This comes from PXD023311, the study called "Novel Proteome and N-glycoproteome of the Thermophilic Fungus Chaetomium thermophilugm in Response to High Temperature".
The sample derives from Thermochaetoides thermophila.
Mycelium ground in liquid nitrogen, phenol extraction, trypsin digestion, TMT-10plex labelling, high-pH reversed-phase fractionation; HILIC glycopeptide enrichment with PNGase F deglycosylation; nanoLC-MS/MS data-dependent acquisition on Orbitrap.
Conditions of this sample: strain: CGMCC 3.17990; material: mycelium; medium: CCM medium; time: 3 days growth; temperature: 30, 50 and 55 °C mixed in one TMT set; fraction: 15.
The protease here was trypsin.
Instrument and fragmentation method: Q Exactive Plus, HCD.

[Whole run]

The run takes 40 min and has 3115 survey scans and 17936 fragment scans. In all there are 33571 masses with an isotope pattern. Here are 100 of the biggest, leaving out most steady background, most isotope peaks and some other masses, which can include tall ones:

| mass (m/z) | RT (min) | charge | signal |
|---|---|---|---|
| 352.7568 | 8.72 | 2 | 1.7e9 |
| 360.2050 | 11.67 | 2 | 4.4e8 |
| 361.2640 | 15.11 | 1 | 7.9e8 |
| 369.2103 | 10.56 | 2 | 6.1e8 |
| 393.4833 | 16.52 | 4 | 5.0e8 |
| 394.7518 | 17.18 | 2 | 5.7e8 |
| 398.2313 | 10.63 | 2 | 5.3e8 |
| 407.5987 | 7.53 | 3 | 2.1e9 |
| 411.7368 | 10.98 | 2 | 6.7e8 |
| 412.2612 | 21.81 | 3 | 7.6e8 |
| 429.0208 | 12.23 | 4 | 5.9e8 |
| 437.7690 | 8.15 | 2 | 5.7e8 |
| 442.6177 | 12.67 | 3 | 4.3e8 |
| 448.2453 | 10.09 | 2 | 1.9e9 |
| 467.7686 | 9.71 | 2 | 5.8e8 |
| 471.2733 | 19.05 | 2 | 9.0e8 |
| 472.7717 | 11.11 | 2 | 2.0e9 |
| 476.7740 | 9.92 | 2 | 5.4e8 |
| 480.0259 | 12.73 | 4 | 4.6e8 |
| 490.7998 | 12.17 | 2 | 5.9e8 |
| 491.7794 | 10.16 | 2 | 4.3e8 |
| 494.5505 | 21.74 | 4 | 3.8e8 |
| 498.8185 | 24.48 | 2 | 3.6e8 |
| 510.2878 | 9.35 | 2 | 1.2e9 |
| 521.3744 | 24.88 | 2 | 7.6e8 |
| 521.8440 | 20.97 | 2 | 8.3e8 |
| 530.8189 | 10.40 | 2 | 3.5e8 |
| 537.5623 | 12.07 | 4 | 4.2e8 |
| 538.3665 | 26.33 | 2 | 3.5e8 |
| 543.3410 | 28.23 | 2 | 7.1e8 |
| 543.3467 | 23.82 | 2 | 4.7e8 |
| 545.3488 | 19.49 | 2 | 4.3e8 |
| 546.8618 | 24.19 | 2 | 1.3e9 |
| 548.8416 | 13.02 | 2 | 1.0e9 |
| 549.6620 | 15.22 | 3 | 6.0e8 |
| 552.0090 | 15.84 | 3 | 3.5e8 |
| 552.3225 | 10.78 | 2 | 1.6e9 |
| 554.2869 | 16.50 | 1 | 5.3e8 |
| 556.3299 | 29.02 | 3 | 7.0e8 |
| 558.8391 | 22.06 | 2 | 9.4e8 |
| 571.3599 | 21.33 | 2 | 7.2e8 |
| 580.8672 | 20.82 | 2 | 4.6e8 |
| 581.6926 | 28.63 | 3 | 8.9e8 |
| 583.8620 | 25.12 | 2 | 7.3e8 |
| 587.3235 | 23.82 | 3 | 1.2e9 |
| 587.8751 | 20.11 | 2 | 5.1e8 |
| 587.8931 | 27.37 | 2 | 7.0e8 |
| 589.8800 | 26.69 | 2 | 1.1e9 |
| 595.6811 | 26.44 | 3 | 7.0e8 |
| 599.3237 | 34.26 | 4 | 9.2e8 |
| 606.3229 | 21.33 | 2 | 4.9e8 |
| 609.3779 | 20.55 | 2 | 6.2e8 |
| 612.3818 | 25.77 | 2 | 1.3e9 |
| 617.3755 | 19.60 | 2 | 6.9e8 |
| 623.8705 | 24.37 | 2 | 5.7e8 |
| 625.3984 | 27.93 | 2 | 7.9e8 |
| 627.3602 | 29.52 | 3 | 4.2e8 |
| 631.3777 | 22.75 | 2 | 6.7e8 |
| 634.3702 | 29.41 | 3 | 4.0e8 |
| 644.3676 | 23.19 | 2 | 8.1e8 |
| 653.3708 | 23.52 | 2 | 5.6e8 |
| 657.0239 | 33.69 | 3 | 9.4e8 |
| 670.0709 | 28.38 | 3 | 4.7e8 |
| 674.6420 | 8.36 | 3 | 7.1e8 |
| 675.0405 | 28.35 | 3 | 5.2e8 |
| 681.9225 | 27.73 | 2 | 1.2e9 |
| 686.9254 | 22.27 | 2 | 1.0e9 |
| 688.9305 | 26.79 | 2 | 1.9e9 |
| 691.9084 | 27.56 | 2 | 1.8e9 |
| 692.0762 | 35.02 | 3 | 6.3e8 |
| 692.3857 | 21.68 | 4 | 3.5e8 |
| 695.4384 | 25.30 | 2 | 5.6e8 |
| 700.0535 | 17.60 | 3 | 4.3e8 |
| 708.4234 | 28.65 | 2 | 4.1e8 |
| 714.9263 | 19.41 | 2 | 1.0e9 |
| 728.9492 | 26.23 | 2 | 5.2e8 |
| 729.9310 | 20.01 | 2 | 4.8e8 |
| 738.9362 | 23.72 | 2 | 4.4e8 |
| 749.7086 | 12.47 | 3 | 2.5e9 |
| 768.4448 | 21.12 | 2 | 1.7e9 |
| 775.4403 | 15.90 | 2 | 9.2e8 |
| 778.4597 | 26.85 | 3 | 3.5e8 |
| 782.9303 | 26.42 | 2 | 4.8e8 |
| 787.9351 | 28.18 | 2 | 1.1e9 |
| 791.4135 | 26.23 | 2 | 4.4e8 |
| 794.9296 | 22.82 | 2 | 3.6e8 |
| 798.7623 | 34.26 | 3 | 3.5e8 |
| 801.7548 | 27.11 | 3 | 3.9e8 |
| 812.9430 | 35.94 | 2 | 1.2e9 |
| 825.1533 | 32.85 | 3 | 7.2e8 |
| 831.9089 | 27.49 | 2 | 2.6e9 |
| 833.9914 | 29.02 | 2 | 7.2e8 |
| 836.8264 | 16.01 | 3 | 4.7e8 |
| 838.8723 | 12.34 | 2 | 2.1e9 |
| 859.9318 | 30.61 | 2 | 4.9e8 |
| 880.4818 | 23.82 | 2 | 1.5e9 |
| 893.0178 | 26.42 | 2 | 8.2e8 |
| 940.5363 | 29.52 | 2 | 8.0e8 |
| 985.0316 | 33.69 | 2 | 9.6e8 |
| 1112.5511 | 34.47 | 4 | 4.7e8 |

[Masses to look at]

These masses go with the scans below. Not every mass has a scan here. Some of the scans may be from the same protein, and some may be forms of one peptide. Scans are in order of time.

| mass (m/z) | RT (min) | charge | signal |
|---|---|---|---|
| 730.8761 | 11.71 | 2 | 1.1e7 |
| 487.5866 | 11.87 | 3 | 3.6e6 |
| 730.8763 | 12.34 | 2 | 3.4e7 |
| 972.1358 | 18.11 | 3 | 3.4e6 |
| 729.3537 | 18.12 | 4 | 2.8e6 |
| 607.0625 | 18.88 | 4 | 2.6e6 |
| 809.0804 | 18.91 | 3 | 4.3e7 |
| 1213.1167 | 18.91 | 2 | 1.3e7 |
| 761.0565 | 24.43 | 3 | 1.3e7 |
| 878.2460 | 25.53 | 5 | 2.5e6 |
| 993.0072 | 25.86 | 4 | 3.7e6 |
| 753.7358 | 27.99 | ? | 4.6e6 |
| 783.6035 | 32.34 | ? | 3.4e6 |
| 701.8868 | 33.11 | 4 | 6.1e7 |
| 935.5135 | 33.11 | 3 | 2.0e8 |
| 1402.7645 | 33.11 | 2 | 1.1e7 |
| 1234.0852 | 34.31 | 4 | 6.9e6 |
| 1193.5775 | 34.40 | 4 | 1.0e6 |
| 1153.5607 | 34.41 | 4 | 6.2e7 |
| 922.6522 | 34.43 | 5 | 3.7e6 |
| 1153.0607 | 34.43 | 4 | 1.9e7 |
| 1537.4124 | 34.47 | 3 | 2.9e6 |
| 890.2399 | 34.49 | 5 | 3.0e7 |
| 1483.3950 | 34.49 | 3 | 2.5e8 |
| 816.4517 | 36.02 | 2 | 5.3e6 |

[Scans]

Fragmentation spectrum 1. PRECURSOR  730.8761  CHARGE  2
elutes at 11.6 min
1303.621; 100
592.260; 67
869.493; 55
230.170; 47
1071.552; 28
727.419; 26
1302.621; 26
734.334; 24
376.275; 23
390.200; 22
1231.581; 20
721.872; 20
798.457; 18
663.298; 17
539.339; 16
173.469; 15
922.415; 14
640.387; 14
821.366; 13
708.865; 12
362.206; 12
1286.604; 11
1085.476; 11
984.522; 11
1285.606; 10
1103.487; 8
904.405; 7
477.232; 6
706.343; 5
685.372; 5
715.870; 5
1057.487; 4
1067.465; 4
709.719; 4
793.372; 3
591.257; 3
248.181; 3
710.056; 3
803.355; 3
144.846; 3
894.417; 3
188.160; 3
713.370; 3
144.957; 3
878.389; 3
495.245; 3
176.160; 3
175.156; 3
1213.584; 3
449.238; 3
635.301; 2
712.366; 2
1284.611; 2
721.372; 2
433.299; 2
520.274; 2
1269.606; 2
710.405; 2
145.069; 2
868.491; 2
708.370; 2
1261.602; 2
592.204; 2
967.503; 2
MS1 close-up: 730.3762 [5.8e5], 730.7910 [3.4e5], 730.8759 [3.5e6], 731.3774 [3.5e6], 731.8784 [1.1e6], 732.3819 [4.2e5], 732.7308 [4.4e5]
Top candidate: (+229.16)-C(+57.02)SN(+0.98)AASTYK(+229.16) [firm]
Protein: Glucanase (CTHT_0050750, G0SD43, Chaetomium thermophilum)
Ions assigned:
592.260 b3
869.493 y6
230.170 tag ion
1071.552 y8
727.419 y4
734.334 b5
376.275 y1
390.200 b1
721.872 precursor-18^2+
798.457 y5
663.298 b4
539.339 y2
922.415 b7
640.387 y3
821.366 b6
362.206 a1
1085.476 b8
984.522 y7
904.405 b7-18
477.232 b2
706.343 a5
1057.487 a8
1067.465 b8-18
793.372 a6
803.355 b6-18
894.417 a7
449.238 a2
635.301 a4
967.503 y7-17

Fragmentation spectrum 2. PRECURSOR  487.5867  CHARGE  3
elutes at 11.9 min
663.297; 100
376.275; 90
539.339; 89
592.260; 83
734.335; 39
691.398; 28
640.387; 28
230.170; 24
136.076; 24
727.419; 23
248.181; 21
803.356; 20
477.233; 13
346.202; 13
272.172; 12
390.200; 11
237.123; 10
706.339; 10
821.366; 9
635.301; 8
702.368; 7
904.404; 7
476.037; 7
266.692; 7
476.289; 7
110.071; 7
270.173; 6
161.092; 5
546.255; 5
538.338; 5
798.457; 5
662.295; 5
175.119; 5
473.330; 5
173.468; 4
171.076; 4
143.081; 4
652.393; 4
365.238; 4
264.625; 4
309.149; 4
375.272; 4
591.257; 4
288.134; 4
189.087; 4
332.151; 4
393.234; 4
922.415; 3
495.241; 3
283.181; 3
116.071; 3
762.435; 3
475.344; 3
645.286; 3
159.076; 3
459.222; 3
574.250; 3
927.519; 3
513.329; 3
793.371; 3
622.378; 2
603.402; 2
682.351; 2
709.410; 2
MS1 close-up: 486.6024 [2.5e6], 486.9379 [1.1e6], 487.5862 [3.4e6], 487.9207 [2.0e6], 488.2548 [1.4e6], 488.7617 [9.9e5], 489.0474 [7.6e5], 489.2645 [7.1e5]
The same neutral mass as scan 1, in a different charge state and at about the same time. The peaks in common include that scan's b5, b6, b7, y1, y2, y3, y4 and y5.
Top candidate: (+229.16)-C(+57.02)SN(+0.98)AASTYK(+229.16) [firm]
Protein: Glucanase (CTHT_0050750, G0SD43, Chaetomium thermophilum)
Ions assigned:
663.297 b4
376.275 y1
539.339 y2
592.260 b3
734.335 b5
640.387 y3
230.170 tag ion
136.076 imm(Y)
727.419 y4
803.356 b6-18
477.233 b2
390.200 b1
706.339 a5
821.366 b6
635.301 a4
904.404 b7-18
270.173 y2^2+
161.092 internal-ST-28
798.457 y5
171.076 internal-ST-18
143.081 internal-AA
189.087 internal-ST
922.415 b7
645.286 b4-18
159.076 internal-AS
459.222 b2-18
574.250 b3-18
793.371 a6
622.378 y3-18
709.410 y4-18

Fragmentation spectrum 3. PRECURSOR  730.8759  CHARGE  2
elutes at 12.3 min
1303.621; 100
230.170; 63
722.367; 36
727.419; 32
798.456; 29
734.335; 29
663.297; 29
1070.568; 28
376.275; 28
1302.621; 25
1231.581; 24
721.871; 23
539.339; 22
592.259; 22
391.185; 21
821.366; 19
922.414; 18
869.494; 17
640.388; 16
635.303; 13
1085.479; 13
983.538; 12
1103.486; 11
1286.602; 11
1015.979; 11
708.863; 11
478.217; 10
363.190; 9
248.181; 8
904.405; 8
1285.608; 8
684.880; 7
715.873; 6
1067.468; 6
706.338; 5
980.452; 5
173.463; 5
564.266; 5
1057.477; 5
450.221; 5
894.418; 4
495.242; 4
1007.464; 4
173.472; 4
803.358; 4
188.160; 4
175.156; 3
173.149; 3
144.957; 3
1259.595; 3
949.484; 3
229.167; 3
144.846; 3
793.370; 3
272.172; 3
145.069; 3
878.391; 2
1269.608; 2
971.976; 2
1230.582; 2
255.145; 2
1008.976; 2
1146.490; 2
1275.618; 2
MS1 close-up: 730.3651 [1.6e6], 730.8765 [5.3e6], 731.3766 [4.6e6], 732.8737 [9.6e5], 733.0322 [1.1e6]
Top candidate: (+229.16)-C(+57.02)SN(+0.98)AASTYK(+229.16) [speculative]
Protein: Glucanase (CTHT_0050750, G0SD43, Chaetomium thermophilum), if the peptide is right
Ions assigned:
230.170 tag ion
722.367 precursor-17^2+
727.419 y4
798.456 y5
734.335 b5
663.297 b4
376.275 y1
721.871 precursor-18^2+
539.339 y2
592.259 b3
821.366 b6
922.414 b7
869.494 y6
640.388 y3
635.303 a4
1085.479 b8
904.405 b7-18
1067.468 b8-18
706.338 a5
564.266 a3
1057.477 a8
894.418 a7
803.358 b6-18
793.370 a6

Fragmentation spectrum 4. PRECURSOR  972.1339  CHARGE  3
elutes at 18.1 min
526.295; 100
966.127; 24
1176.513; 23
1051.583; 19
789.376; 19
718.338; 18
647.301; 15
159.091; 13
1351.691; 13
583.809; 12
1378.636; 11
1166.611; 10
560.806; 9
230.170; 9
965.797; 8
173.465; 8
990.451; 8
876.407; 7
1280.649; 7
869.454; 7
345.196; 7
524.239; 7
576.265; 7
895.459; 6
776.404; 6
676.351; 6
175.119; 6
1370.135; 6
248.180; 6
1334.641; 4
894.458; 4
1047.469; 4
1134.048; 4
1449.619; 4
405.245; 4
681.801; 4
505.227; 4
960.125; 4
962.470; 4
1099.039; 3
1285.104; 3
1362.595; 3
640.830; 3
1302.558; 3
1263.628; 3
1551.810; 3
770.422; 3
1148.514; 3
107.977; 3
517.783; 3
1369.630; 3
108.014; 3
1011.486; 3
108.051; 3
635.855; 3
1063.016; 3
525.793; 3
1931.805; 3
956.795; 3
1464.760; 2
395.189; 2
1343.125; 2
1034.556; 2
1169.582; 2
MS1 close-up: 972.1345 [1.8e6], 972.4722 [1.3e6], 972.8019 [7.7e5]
Top candidate: (+229.16)-DC(+57.02)AAAASNGEWSIANN(+0.98)GANNYK(+229.16)R picked at isotope +1 [good]
Protein: Glucanase (CTHT_0050750, G0SD43, Chaetomium thermophilum)
Ions assigned:
526.295 y7^2+
966.127 precursor-17^3+
1176.513 b10
1051.583 y7
789.376 b6
718.338 b5
647.301 b4
159.091 imm(W)
1351.691 y10
583.809 y8^2+
1166.611 y8
230.170 tag ion
965.797 precursor-18^3+
990.451 b8
876.407 b7
1280.649 y9
869.454 y13^2+
345.196 b1
576.265 b3
776.404 y12^2+
676.351 y10^2+
175.119 y1
1370.135 b22^2+
1047.469 b9
1134.048 y19^2+
1449.619 b12
405.245 y4^2+
505.227 b2
962.470 y15^2+
1285.104 y22^2+
1362.595 b11
640.830 y9^2+
1263.628 y9-17
1551.810 y12
1148.514 a10
517.783 y7-17^2+
1063.016 y17^2+
1034.556 y7-17

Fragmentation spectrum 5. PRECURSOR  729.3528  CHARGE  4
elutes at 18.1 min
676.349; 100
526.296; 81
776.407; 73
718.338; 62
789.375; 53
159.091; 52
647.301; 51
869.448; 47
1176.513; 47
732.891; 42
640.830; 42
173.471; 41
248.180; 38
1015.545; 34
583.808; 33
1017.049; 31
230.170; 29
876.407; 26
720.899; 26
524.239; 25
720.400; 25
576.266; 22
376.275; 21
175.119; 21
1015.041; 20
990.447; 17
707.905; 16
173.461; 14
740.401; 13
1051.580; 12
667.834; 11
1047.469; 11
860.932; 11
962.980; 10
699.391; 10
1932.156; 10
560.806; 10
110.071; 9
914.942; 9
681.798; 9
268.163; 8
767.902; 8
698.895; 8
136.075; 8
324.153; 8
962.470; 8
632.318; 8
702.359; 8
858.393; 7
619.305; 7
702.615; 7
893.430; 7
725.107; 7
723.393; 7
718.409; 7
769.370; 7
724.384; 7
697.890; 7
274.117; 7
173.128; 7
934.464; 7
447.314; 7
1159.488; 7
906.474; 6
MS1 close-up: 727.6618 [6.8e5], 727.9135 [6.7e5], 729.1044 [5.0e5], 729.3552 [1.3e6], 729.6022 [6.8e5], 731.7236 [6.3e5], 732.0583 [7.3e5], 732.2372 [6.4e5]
Top candidate: (+229.16)-DC(+57.02)AAAASNGEWSIANN(+0.98)GANNYK(+229.16)R picked at isotope +1 [good]
Protein: Glucanase (CTHT_0050750, G0SD43, Chaetomium thermophilum)
Ions assigned:
676.349 y10^2+
526.296 y7^2+
776.407 y12^2+
718.338 b5
789.375 b6
159.091 imm(W)
647.301 b4
869.448 y13^2+
1176.513 b10
732.891 y11^2+
640.830 y9^2+
583.808 y8^2+
230.170 tag ion
876.407 b7
576.266 b3
175.119 y1
990.447 b8
1051.580 y7
667.834 y10-17^2+
1047.469 b9
860.932 y13-17^2+
136.075 imm(Y)
962.470 y15^2+
632.318 y9-17^2+
858.393 b7-18
619.305 a4
724.384 y11-17^2+
274.117 internal-WS
1159.488 b10-17

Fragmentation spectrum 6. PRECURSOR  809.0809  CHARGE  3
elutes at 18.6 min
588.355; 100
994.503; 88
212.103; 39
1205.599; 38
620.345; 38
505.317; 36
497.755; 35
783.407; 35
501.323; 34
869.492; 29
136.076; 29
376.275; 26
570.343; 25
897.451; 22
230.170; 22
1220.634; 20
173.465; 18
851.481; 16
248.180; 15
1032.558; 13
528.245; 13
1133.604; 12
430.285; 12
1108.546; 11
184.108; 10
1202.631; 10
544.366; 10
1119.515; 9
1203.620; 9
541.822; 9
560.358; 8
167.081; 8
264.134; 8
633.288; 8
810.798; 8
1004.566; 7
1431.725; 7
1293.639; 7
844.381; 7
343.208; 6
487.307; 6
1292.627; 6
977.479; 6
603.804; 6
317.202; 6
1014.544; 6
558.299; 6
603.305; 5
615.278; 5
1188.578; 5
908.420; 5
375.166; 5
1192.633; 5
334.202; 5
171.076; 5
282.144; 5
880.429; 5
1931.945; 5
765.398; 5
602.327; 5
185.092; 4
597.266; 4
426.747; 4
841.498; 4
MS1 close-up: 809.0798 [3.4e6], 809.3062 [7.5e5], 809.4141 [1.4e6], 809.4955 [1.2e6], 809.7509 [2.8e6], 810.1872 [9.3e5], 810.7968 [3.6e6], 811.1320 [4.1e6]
Top candidate: (+229.16)-SIASPPSYTSPNPNYDEK(+229.16) [firm]
Protein: Glucanase (CTHT_0050750, G0SD43, Chaetomium thermophilum)
Ions assigned:
588.355 b4
994.503 y6
212.103 internal-PN
1205.599 y8
620.345 y3
505.317 y2
497.755 y6^2+
783.407 y4
501.323 b3
869.492 b7
136.076 imm(Y)
376.275 y1
570.343 b4-18
897.451 y5
230.170 tag ion
1220.634 b10
851.481 b7-18
1032.558 b8
1133.604 b9
430.285 b2
1108.546 y7
184.108 internal-PN-28
1202.631 b10-18
560.358 a4
167.081 internal-SP-18
264.134 internal-SPP-18
633.288 internal-PPSYTS
1004.566 a8
1431.725 b12
1293.639 y9 13C
487.307 y2-18
1292.627 y9
977.479 y6-17
603.804 y8^2+ 13C
317.202 b1
1014.544 b8-18
603.305 y8^2+
1188.578 y8-17
375.166 internal-PNY
1192.633 a10
282.144 internal-SPP
880.429 y5-17
765.398 y4-18
185.092 internal-SP
841.498 a7

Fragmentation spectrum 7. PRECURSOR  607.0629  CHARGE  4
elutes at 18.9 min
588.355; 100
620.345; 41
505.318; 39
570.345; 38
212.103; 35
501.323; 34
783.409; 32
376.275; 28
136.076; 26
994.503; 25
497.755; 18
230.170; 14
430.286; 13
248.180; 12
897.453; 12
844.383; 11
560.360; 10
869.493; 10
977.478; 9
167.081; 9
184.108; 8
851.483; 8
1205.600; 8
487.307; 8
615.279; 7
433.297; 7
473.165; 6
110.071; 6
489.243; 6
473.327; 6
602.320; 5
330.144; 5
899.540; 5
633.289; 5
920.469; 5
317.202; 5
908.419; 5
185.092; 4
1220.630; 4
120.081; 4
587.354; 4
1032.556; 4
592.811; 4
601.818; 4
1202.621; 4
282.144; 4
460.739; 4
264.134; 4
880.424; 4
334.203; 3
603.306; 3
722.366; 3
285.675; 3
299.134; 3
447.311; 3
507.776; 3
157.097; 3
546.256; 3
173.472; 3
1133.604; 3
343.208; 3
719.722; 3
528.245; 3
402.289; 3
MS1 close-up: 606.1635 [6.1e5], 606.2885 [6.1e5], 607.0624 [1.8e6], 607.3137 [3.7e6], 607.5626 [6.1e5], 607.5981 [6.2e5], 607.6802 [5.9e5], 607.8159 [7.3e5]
Same neutral mass as scan 6, at another charge and at about the same time. The peaks in common include scan 6's y2, y3, y4, y5, y6, y6^2+, y8 and y8^2+.
Top candidate: (+229.16)-SIASPPSYTSPNPNYDEK(+229.16) [firm]
Protein: Glucanase (CTHT_0050750, G0SD43, Chaetomium thermophilum)
Ions assigned:
588.355 b4
620.345 y3
505.318 y2
570.345 b4-18
212.103 internal-PN
501.323 b3
783.409 y4
376.275 y1
136.076 imm(Y)
994.503 y6
497.755 y6^2+
230.170 tag ion
430.286 b2
897.453 y5
560.360 a4
869.493 b7
977.478 y6-17
167.081 internal-SP-18
184.108 internal-PN-28
851.483 b7-18
1205.600 y8
487.307 y2-18
489.243 y6-17^2+
473.327 a3
633.289 internal-PPSYTS
317.202 b1
185.092 internal-SP
1220.630 b10
1032.556 b8
1202.621 b10-18
282.144 internal-SPP
264.134 internal-SPP-18
880.424 y5-17
603.306 y8^2+
299.134 internal-SPN
157.097 internal-SP-28
546.256 internal-PPSYT
1133.604 b9
402.289 a2

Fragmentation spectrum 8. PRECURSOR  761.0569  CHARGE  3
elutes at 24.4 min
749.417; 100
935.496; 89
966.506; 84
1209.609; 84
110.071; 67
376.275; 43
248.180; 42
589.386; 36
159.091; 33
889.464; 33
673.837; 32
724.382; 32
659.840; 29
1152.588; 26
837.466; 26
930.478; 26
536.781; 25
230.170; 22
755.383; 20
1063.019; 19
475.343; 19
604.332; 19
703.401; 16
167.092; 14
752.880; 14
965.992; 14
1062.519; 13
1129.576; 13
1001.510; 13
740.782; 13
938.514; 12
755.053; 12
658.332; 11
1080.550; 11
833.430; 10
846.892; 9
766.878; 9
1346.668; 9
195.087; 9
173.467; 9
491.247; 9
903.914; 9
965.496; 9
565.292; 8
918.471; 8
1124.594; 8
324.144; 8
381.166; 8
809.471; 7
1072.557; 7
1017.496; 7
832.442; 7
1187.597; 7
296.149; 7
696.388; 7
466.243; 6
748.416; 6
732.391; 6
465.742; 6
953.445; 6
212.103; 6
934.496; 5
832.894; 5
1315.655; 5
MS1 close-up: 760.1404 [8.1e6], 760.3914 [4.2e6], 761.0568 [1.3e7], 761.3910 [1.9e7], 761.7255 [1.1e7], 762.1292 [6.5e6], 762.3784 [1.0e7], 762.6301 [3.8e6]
Top candidate: (+229.16)-Q(-17.03)PTGQLEWGHWC(+57.02)NVK(+229.16) [tentative]; (+229.16)-QPTGQ(-17.03)LEWGHWC(+57.02)NVK(+229.16) [speculative]
Too few site-determining ions to place the modification firmly.
Protein: Glucanase (CTHT_0050750, G0SD43, Chaetomium thermophilum), if the peptide is right
Ions assigned (first sequence):
749.417 y4
935.496 y5
966.506 b7
1209.609 b9
110.071 imm(H)
376.275 y1
589.386 y3
159.091 imm(W)
673.837 b10^2+
724.382 b5
1152.588 b8
837.466 b6
536.781 y6^2+
230.170 tag ion
755.383 precursor-17^3+
475.343 y2
167.092 internal-GH-28
1129.576 y7
938.514 a7
755.053 precursor-18^3+
658.332 y8^2+
846.892 b12^2+
766.878 b11^2+
1346.668 b10
195.087 internal-GH
903.914 b13^2+
565.292 y7^2+
918.471 y5-17
1124.594 a8
324.144 internal-HW
381.166 internal-WGH
809.471 a6
1072.557 y6
296.149 internal-HW-28
696.388 a5
732.391 y4-17
953.445 b14^2+
1315.655 y8

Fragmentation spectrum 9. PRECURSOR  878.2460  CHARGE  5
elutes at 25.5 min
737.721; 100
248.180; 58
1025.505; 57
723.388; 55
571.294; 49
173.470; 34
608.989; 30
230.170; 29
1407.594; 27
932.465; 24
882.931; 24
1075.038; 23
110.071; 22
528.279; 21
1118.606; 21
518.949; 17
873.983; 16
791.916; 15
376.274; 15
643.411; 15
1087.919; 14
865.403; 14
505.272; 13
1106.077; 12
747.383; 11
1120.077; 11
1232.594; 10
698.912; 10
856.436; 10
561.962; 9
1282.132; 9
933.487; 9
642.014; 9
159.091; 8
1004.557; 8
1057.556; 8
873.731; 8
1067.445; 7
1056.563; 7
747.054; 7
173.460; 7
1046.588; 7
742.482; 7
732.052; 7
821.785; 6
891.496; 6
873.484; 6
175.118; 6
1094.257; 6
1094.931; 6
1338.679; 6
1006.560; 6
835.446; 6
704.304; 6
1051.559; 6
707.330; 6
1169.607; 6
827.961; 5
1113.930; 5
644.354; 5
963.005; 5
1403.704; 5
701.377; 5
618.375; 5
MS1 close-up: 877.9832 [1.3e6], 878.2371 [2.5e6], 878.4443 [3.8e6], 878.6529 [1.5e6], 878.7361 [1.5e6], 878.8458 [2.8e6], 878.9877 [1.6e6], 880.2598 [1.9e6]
Top candidate: (+229.16)-GTGFGVRPTANTGHELVD(-18.01)AFVWVK(+229.16)PGGESDGTSDTSAAR [speculative]
Protein: Glucanase (CTHT_0050750, G0SD43, Chaetomium thermophilum), if the peptide is right
Ions assigned:
1025.505 y18^2+
723.388 b13^2+
571.294 b15^3+
608.989 b16^3+
230.170 tag ion
1407.594 y15
932.465 y17^2+
882.931 y16^2+
1075.038 y19^2+
110.071 imm(H)
528.279 b14^3+
791.916 b14^2+
643.411 internal-WVK(+229.16)
865.403 y9
505.272 y5
747.383 b20^3+ 13C
1120.077 b20^2+
1232.594 y22^2+
856.436 b15^2+
1282.132 y23^2+
642.014 b17^3+
159.091 imm(W)
747.054 b20^3+
742.482 internal-VWVK(+229.16)
175.118 y1
1338.679 y24^2+
704.304 y15^2+
707.330 y7
1169.607 b21^2+
644.354 b11^2+

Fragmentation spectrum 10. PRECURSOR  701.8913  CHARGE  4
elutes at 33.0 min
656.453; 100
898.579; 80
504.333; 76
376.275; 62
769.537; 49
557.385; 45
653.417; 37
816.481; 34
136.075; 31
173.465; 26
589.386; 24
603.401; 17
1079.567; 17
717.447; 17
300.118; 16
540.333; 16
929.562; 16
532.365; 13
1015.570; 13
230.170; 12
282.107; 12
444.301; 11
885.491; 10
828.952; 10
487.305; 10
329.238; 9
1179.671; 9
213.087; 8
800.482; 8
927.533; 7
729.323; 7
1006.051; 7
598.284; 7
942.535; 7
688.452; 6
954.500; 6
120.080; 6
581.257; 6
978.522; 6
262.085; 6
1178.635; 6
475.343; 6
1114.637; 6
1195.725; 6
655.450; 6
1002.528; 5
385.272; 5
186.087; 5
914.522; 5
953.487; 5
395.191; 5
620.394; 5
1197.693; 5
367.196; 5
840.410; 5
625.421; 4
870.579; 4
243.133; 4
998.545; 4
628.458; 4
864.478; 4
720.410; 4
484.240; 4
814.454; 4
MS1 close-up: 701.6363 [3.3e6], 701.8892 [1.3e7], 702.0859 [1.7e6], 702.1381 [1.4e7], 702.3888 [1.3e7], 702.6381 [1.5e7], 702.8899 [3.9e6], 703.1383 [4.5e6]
Top candidate: (+229.16)-TILVIEPDSLANMVTNM(+15.99)NVQK(+229.16) [good]
Protein: Glucanase (CTHT_0050750, G0SD43, Chaetomium thermophilum)
Ions assigned:
656.453 b4
898.579 b6
504.333 y2
376.275 y1
769.537 b5
557.385 b3
603.401 y3
1079.567 y7
717.447 y4
300.118 internal-PDS
1015.570 y7-64
230.170 tag ion
282.107 internal-PDS-18
444.301 b2
487.305 y2-17
1179.671 b9-18
213.087 internal-PD
800.482 y5-64
598.284 internal-PDSLAN
978.522 y6
262.085 internal-NM(+15.99)
1178.635 y8
1114.637 y8-64
186.087 internal-AN
914.522 y6-64
1197.693 b9
870.579 a6
243.133 internal-IE
628.458 a4
864.478 y5
484.240 internal-PDSLA

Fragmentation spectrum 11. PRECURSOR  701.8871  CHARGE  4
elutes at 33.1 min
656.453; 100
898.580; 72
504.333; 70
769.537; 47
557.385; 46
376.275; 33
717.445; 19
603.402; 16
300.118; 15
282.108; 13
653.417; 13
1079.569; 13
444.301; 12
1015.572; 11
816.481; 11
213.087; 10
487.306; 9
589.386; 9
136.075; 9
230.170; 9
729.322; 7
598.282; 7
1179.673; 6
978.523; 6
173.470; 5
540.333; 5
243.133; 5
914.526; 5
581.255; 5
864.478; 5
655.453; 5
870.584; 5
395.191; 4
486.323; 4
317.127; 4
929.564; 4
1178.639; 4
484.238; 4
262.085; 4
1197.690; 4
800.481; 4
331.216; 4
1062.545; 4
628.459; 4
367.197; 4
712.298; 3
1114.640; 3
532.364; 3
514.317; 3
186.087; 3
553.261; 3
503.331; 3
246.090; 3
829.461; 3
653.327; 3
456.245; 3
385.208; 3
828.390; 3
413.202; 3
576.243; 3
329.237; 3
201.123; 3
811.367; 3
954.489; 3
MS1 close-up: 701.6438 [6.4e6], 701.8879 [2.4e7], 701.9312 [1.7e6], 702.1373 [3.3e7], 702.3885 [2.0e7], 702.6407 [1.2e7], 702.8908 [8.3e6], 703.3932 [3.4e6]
Same precursor as scan 10 and at about the same time. Shared peaks include scan 10's y1, y2, y3, y4, y5, y6, y7 and y8.
Top candidate: (+229.16)-TILVIEPDSLANMVTNM(+15.99)NVQK(+229.16) [firm]
Protein: Glucanase (CTHT_0050750, G0SD43, Chaetomium thermophilum)
Ions assigned:
656.453 b4
898.580 b6
504.333 y2
769.537 b5
557.385 b3
376.275 y1
717.445 y4
603.402 y3
300.118 internal-PDS
282.108 internal-PDS-18
1079.569 y7
444.301 b2
1015.572 y7-64
213.087 internal-PD
487.306 y2-17
230.170 tag ion
598.282 internal-PDSLAN
1179.673 b9-18
978.523 y6
243.133 internal-IE
914.526 y6-64
864.478 y5
870.584 a6
486.323 y2-18
317.127 internal-ANM
1178.639 y8
484.238 internal-PDSLA
262.085 internal-NM(+15.99)
1197.690 b9
800.481 y5-64
331.216 b1
1062.545 y7-17
628.459 a4
1114.640 y8-64
186.087 internal-AN
246.090 internal-NM
413.202 internal-PDSL
201.123 internal-SL

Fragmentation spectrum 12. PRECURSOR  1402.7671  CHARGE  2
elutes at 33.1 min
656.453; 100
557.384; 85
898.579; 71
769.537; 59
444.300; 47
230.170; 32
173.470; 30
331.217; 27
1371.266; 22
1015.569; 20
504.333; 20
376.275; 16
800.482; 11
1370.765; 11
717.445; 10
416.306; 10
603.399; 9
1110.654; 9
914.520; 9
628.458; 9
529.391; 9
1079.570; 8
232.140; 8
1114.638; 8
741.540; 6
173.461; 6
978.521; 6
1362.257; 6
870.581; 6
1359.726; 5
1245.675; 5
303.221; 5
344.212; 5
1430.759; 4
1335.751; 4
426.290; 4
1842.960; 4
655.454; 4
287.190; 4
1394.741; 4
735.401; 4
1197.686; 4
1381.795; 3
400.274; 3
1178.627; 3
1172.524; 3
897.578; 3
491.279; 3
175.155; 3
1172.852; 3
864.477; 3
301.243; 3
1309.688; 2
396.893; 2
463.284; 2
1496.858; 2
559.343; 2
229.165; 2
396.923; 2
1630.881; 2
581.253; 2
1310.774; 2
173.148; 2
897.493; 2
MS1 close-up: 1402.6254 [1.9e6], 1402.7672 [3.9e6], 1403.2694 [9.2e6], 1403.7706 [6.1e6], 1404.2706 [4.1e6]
Same neutral mass as scan 11, at another charge and at about the same time. The peaks in common include scan 11's y1, y2, y3, y4, y5, y6, y7 and y8.
Top candidate: (+229.16)-TILVIEPDSLANMVTNM(+15.99)NVQK(+229.16) [firm]
Protein: Glucanase (CTHT_0050750, G0SD43, Chaetomium thermophilum)
Ions assigned:
656.453 b4
557.384 b3
898.579 b6
769.537 b5
444.300 b2
230.170 tag ion
331.217 b1
1371.266 precursor-64^2+ 13C
1015.569 y7-64
504.333 y2
376.275 y1
800.482 y5-64
1370.765 precursor-64^2+
717.445 y4
416.306 a2
603.399 y3
1110.654 b8
914.520 y6-64
628.458 a4
529.391 a3
1079.570 y7
1114.638 y8-64
741.540 a5
978.521 y6
870.581 a6
1359.726 y10-64
1245.675 y9-64
303.221 a1
1430.759 y11-64
426.290 b2-18
1842.960 y15-64
1197.686 b9
1178.627 y8
864.477 y5
1309.688 y9
1630.881 y13-64
1310.774 b10

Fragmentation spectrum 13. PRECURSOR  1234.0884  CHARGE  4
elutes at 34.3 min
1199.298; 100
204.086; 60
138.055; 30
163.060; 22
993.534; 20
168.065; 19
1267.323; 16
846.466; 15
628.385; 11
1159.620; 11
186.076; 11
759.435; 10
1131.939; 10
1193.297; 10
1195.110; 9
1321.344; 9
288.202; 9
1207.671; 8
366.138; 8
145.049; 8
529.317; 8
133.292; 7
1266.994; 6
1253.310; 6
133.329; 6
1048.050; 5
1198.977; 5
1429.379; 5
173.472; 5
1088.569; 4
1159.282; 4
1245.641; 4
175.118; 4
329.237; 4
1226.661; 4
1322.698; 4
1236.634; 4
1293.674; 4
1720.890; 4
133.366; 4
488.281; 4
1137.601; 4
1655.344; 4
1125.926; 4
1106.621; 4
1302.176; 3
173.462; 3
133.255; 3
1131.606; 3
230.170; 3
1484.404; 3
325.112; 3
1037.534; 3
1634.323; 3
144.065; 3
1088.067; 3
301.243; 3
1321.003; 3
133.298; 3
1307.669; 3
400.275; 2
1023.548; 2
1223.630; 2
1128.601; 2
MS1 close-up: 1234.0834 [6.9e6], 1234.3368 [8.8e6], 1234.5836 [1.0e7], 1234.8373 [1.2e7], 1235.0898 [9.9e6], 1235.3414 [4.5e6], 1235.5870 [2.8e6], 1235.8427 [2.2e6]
Top candidate: (+229.16)-VAEVPSFQWLDRN(+1540.53)VTVDTLFSGTLAEIR [good]
Protein: Glucanase (CTHT_0050750, G0SD43, Chaetomium thermophilum)
Ions assigned:
1199.298 Y1^3+
204.086 HexNAc oxonium
138.055 HexNAc fragment oxonium
993.534 y9
168.065 HexNAc-2H2O oxonium
1267.323 Y2^3+ 13C
846.466 y8
628.385 b4
186.076 HexNAc-H2O oxonium
759.435 y7
1131.939 Y0^3+ 13C
1321.344 Y3^3+ 13C
288.202 y2
1207.671 y11
366.138 HexHexNAc oxonium
529.317 b3
1266.994 Y2^3+
175.118 y1
329.237 b1
1322.698 y12
488.281 y4
1106.621 y10
1131.606 Y0^3+
230.170 tag ion
144.065 HexNAc fragment oxonium
301.243 a1
1321.003 Y3^3+
400.275 b2

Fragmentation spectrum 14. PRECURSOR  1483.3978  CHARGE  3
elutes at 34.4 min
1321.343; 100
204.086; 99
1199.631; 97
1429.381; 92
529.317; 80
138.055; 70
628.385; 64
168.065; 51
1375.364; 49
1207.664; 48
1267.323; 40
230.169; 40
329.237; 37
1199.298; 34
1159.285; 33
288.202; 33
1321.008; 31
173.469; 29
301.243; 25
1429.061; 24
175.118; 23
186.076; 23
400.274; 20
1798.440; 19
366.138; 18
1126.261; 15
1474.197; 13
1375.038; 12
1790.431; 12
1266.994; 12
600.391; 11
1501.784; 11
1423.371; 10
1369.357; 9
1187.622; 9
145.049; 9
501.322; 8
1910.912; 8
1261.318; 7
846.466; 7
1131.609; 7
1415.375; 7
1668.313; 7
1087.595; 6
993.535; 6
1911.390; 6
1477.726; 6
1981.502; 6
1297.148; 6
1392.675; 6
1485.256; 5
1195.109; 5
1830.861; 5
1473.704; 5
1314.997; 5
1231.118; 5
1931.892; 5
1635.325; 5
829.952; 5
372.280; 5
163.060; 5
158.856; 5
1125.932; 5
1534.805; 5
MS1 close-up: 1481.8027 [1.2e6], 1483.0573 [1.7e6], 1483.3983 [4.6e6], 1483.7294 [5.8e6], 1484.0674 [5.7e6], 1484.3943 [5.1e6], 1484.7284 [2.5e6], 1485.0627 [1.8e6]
Top candidate: (+229.16)-VAEVPSFQWLDRN(+1054.37)VTVDTLFSGTLAEIR picked at isotope +1 [good]
Protein: Glucanase (CTHT_0050750, G0SD43, Chaetomium thermophilum)
Ions assigned:
1321.343 Y3^3+ 13C
204.086 HexNAc oxonium
1199.631 Y1^3+ 13C
529.317 b3
138.055 HexNAc fragment oxonium
628.385 b4
168.065 HexNAc-2H2O oxonium
1207.664 y11
1267.323 Y2^3+ 13C
230.169 tag ion
329.237 b1
1199.298 Y1^3+
288.202 y2
1321.008 Y3^3+
301.243 a1
175.118 y1
186.076 HexNAc-H2O oxonium
400.274 b2
1798.440 Y1^2+
366.138 HexHexNAc oxonium
1266.994 Y2^3+
600.391 a4
1501.784 b11
501.322 a3
846.466 y8
1131.609 Y0^3+
1087.595 b8
993.535 y9
372.280 a2

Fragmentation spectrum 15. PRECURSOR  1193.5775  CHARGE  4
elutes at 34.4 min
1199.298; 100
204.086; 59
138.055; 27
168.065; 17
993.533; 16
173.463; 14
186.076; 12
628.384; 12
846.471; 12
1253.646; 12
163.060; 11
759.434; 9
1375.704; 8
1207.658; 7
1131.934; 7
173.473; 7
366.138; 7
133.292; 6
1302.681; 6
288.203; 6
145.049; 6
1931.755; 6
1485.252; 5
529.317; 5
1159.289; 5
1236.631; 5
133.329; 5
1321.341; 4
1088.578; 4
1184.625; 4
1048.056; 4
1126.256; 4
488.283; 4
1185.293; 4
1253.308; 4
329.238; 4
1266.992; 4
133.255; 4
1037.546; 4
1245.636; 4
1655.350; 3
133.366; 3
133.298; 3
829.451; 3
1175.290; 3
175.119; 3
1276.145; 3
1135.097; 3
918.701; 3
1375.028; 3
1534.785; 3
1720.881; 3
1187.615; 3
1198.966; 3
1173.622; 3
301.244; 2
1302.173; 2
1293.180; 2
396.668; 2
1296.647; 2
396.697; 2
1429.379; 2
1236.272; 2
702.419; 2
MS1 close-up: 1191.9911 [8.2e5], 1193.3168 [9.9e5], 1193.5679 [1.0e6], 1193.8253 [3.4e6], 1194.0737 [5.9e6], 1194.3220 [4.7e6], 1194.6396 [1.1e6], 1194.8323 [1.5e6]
Top candidate: (+229.16)-VAEVPSFQWLDRN(+1378.48)VTVDTLFSGTLAEIR [good]
Protein: Glucanase (CTHT_0050750, G0SD43, Chaetomium thermophilum)
Ions assigned:
1199.298 Y1^3+
204.086 HexNAc oxonium
138.055 HexNAc fragment oxonium
168.065 HexNAc-2H2O oxonium
993.533 y9
186.076 HexNAc-H2O oxonium
628.384 b4
846.471 y8
759.434 y7
1207.658 y11
366.138 HexHexNAc oxonium
288.203 y2
529.317 b3
488.283 y4
329.238 b1
1266.992 Y2^3+
829.451 b12^2+
175.119 y1
1135.097 b18-18^2+
1375.028 Y4^3+
301.244 a1
702.419 y6

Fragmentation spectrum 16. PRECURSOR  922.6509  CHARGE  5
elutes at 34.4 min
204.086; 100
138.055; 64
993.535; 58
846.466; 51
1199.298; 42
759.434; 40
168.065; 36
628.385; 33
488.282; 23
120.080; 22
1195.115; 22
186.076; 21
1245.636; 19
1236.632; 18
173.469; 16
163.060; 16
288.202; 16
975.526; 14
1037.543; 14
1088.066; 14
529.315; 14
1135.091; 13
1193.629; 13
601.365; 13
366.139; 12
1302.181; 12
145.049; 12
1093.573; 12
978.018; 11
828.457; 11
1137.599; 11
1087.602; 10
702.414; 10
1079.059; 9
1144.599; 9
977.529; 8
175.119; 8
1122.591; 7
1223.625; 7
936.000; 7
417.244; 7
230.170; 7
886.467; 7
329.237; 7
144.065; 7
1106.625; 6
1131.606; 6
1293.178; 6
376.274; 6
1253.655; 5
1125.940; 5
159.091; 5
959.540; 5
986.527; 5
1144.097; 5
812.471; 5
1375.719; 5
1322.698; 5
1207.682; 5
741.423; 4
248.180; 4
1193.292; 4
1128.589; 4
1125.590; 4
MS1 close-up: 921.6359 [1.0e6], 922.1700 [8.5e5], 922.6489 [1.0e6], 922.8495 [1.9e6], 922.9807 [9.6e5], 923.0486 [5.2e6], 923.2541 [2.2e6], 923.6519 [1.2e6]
Top candidate: (+229.16)-VAEVPSFQWLDRN(+1216.42)VTVDTLFSGTLAEIR [good]
Protein: Glucanase (CTHT_0050750, G0SD43, Chaetomium thermophilum)
Ions assigned:
204.086 HexNAc oxonium
138.055 HexNAc fragment oxonium
993.535 y9
846.466 y8
1199.298 Y1^3+
759.434 y7
168.065 HexNAc-2H2O oxonium
628.385 b4
488.282 y4
120.080 imm(F)
186.076 HexNAc-H2O oxonium
288.202 y2
975.526 y9-18
529.315 b3
1135.091 b18-18^2+
601.365 y5
366.139 HexHexNAc oxonium
1093.573 b17^2+
978.018 b15-17^2+
828.457 y8-18
1087.602 b8
702.414 y6
1144.599 y20-18^2+
977.529 b15-18^2+
175.119 y1
936.000 b14^2+
417.244 y3
230.170 tag ion
886.467 b13^2+
329.237 b1
144.065 HexNAc fragment oxonium
1106.625 y10
1131.606 Y0^3+
159.091 imm(W)
959.540 b7
986.527 b15^2+
1144.097 b18^2+
812.471 b6
1322.698 y12
741.423 y7-18

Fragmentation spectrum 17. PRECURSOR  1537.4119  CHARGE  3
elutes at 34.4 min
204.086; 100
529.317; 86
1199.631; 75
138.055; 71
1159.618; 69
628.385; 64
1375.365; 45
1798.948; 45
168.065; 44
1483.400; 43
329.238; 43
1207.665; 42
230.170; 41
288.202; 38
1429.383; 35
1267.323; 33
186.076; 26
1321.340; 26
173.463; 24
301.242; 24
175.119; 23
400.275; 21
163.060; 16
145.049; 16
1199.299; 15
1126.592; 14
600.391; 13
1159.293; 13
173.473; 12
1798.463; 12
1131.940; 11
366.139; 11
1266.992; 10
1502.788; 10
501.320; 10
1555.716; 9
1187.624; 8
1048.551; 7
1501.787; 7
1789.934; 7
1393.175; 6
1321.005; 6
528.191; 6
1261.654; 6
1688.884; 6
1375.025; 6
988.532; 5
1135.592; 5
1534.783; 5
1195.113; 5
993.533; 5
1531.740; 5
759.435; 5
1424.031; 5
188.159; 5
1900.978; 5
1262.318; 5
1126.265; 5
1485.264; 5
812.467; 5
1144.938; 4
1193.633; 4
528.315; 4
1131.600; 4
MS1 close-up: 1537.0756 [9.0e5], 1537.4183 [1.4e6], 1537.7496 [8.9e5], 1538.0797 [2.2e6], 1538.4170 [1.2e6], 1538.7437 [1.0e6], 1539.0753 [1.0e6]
Top candidate: (+229.16)-VAEVPSFQWLDRN(+1216.42)VTVDTLFSGTLAEIR picked at isotope +1 [good]
Protein: Glucanase (CTHT_0050750, G0SD43, Chaetomium thermophilum)
Ions assigned:
204.086 HexNAc oxonium
529.317 b3
1199.631 Y1^3+ 13C
138.055 HexNAc fragment oxonium
628.385 b4
1375.365 Y4^3+ 13C
168.065 HexNAc-2H2O oxonium
329.238 b1
1207.665 y11
230.170 tag ion
288.202 y2
1267.323 Y2^3+ 13C
186.076 HexNAc-H2O oxonium
1321.340 Y3^3+ 13C
301.242 a1
175.119 y1
400.275 b2
1199.299 Y1^3+
600.391 a4
1131.940 Y0^3+ 13C
366.139 HexHexNAc oxonium
1266.992 Y2^3+
1502.788 b11 13C
501.320 a3
1501.787 b11
1321.005 Y3^3+
528.191 Hex2HexNAc oxonium
1375.025 Y4^3+
1135.592 b18-17^2+
993.533 y9
759.435 y7
812.467 b6
1131.600 Y0^3+

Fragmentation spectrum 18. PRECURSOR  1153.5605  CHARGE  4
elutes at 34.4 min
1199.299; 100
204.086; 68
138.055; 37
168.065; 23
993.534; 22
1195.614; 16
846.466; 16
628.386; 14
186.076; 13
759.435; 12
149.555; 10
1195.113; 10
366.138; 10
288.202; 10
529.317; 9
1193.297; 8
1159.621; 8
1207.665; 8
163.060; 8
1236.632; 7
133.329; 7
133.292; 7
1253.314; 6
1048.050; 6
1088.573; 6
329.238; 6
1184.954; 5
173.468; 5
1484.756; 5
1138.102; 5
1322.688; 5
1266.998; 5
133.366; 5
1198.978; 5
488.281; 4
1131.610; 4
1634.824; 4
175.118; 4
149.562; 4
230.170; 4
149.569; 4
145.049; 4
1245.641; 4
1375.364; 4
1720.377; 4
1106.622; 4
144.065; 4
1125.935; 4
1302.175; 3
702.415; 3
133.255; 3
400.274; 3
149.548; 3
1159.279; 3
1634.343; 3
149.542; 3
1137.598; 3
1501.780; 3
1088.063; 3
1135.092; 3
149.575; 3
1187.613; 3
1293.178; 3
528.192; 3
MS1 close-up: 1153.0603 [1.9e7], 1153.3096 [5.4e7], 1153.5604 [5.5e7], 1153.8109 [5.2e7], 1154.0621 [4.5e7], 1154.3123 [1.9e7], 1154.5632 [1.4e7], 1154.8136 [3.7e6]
Top candidate: (+229.16)-VAEVPSFQWLDRN(+1216.42)VTVDTLFSGTLAEIR picked at isotope +2 [good]
Protein: Glucanase (CTHT_0050750, G0SD43, Chaetomium thermophilum)
Ions assigned:
1199.299 Y1^3+
204.086 HexNAc oxonium
138.055 HexNAc fragment oxonium
168.065 HexNAc-2H2O oxonium
993.534 y9
846.466 y8
628.386 b4
186.076 HexNAc-H2O oxonium
759.435 y7
366.138 HexHexNAc oxonium
288.202 y2
529.317 b3
1207.665 y11
329.238 b1
1484.756 b11-17
1322.688 y12
1266.998 Y2^3+
488.281 y4
1131.610 Y0^3+
175.118 y1
230.170 tag ion
1106.622 y10
144.065 HexNAc fragment oxonium
702.415 y6
400.274 b2
1501.780 b11
1135.092 b18-18^2+
528.192 Hex2HexNAc oxonium

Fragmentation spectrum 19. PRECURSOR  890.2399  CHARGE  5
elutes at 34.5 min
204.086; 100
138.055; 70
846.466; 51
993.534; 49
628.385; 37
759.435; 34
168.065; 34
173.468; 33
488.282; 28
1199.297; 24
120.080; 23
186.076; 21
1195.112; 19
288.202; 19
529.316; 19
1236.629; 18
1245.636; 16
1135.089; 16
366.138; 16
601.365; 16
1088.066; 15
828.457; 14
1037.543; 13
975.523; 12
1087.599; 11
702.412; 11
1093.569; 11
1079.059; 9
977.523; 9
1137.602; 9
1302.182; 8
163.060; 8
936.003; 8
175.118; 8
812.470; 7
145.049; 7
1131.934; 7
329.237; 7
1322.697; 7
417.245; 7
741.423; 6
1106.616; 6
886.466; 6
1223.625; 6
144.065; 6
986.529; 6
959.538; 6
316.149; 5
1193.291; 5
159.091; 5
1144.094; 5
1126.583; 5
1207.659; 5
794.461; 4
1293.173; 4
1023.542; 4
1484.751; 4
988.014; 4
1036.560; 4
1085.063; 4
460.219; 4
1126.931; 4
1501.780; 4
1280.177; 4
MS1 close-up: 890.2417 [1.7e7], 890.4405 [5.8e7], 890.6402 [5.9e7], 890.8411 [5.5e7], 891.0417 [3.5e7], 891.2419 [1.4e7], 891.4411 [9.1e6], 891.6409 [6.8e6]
Top candidate: unassigned

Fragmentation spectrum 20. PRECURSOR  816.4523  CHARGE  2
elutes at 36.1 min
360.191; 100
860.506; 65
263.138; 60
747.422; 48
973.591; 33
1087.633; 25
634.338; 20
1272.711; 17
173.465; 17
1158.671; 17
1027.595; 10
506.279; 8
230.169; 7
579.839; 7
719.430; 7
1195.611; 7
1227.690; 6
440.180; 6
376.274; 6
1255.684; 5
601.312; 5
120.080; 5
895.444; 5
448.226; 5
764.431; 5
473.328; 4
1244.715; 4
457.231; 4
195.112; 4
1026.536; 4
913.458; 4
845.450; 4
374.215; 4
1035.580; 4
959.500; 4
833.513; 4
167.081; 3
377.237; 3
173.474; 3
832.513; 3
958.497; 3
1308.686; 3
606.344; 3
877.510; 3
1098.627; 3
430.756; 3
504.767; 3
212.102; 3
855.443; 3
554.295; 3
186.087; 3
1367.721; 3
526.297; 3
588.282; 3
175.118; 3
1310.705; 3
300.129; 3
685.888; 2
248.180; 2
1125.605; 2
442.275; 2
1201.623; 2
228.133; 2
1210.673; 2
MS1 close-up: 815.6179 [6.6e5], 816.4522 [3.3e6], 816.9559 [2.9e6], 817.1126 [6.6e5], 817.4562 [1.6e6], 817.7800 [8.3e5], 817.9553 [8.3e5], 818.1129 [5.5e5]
Top candidate: (+229.16)-FEQLLINANPPF [firm]
Protein: Glucanase (CTHT_0050750, G0SD43, Chaetomium thermophilum)
Ions assigned:
360.191 y3
860.506 b5
263.138 y2
747.422 b4
973.591 b6
1087.633 b7
634.338 b3
1272.711 b9
1158.671 b8
506.279 b2
230.169 tag ion
719.430 a4
120.080 imm(F)
1244.715 a9
195.112 internal-PP
833.513 a5 13C
377.237 b1
832.513 a5
606.344 a3
212.102 internal-NP
186.087 internal-NA
300.129 internal-NAN
228.133 internal-IN

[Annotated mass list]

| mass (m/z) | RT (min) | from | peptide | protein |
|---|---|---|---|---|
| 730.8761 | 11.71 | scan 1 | (+229.16)-C(+57.02)SN(+0.98)AASTYK(+229.16) | Glucanase (G0SD43) |
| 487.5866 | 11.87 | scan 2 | (+229.16)-C(+57.02)SN(+0.98)AASTYK(+229.16) | Glucanase (G0SD43) |
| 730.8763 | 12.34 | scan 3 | (+229.16)-C(+57.02)SN(+0.98)AASTYK(+229.16) (only a guess) | Glucanase (G0SD43), if the peptide is right |
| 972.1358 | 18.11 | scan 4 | (+229.16)-DC(+57.02)AAAASNGEWSIANN(+0.98)GANNYK(+229.16)R picked at isotope +1 | Glucanase (G0SD43) |
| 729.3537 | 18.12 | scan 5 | (+229.16)-DC(+57.02)AAAASNGEWSIANN(+0.98)GANNYK(+229.16)R picked at isotope +1 | Glucanase (G0SD43) |
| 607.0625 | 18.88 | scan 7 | (+229.16)-SIASPPSYTSPNPNYDEK(+229.16) | Glucanase (G0SD43) |
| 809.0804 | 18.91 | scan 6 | (+229.16)-SIASPPSYTSPNPNYDEK(+229.16) | Glucanase (G0SD43) |
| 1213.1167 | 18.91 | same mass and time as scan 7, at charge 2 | (+229.16)-SIASPPSYTSPNPNYDEK(+229.16) | Glucanase (G0SD43) |
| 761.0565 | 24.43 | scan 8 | (+229.16)-Q(-17.03)PTGQLEWGHWC(+57.02)NVK(+229.16) (only a guess) | Glucanase (G0SD43), if the peptide is right |
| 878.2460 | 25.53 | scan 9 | (+229.16)-GTGFGVRPTANTGHELVD(-18.01)AFVWVK(+229.16)PGGESDGTSDTSAAR (only a guess) | Glucanase (G0SD43), if the peptide is right |
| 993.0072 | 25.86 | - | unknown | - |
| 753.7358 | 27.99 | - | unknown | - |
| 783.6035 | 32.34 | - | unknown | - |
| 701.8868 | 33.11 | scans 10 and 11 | (+229.16)-TILVIEPDSLANMVTNM(+15.99)NVQK(+229.16) | Glucanase (G0SD43) |
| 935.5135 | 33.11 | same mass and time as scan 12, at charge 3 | (+229.16)-TILVIEPDSLANMVTNM(+15.99)NVQK(+229.16) | Glucanase (G0SD43) |
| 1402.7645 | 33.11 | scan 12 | (+229.16)-TILVIEPDSLANMVTNM(+15.99)NVQK(+229.16) | Glucanase (G0SD43) |
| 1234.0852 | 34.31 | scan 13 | (+229.16)-VAEVPSFQWLDRN(+1540.53)VTVDTLFSGTLAEIR | Glucanase (G0SD43) |
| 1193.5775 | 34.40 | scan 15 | (+229.16)-VAEVPSFQWLDRN(+1378.48)VTVDTLFSGTLAEIR | Glucanase (G0SD43) |
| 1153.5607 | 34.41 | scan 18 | (+229.16)-VAEVPSFQWLDRN(+1216.42)VTVDTLFSGTLAEIR picked at isotope +2 | Glucanase (G0SD43) |
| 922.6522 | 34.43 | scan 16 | (+229.16)-VAEVPSFQWLDRN(+1216.42)VTVDTLFSGTLAEIR | Glucanase (G0SD43) |
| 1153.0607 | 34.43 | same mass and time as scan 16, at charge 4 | (+229.16)-VAEVPSFQWLDRN(+1216.42)VTVDTLFSGTLAEIR | Glucanase (G0SD43) |
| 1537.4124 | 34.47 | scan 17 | (+229.16)-VAEVPSFQWLDRN(+1216.42)VTVDTLFSGTLAEIR picked at isotope +1 | Glucanase (G0SD43) |
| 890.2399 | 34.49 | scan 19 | unknown | - |
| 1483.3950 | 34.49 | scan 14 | (+229.16)-VAEVPSFQWLDRN(+1054.37)VTVDTLFSGTLAEIR picked at isotope +1 | Glucanase (G0SD43) |
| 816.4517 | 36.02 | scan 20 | (+229.16)-FEQLLINANPPF | Glucanase (G0SD43) |

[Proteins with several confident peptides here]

- Scans 1, 2, 4, 5, 6, 7, 10, 11, 12, 13, 14, 15, 16, 17, 18 and 20: 6 peptides of Glucanase (CTHT_0050750, G0SD43, Chaetomium thermophilum). These scans cover residues 155-182, 206-228, 245-274, 341-358 and 465-476 of its 476 residues. Scans 3, 8 and 9 may belong here too.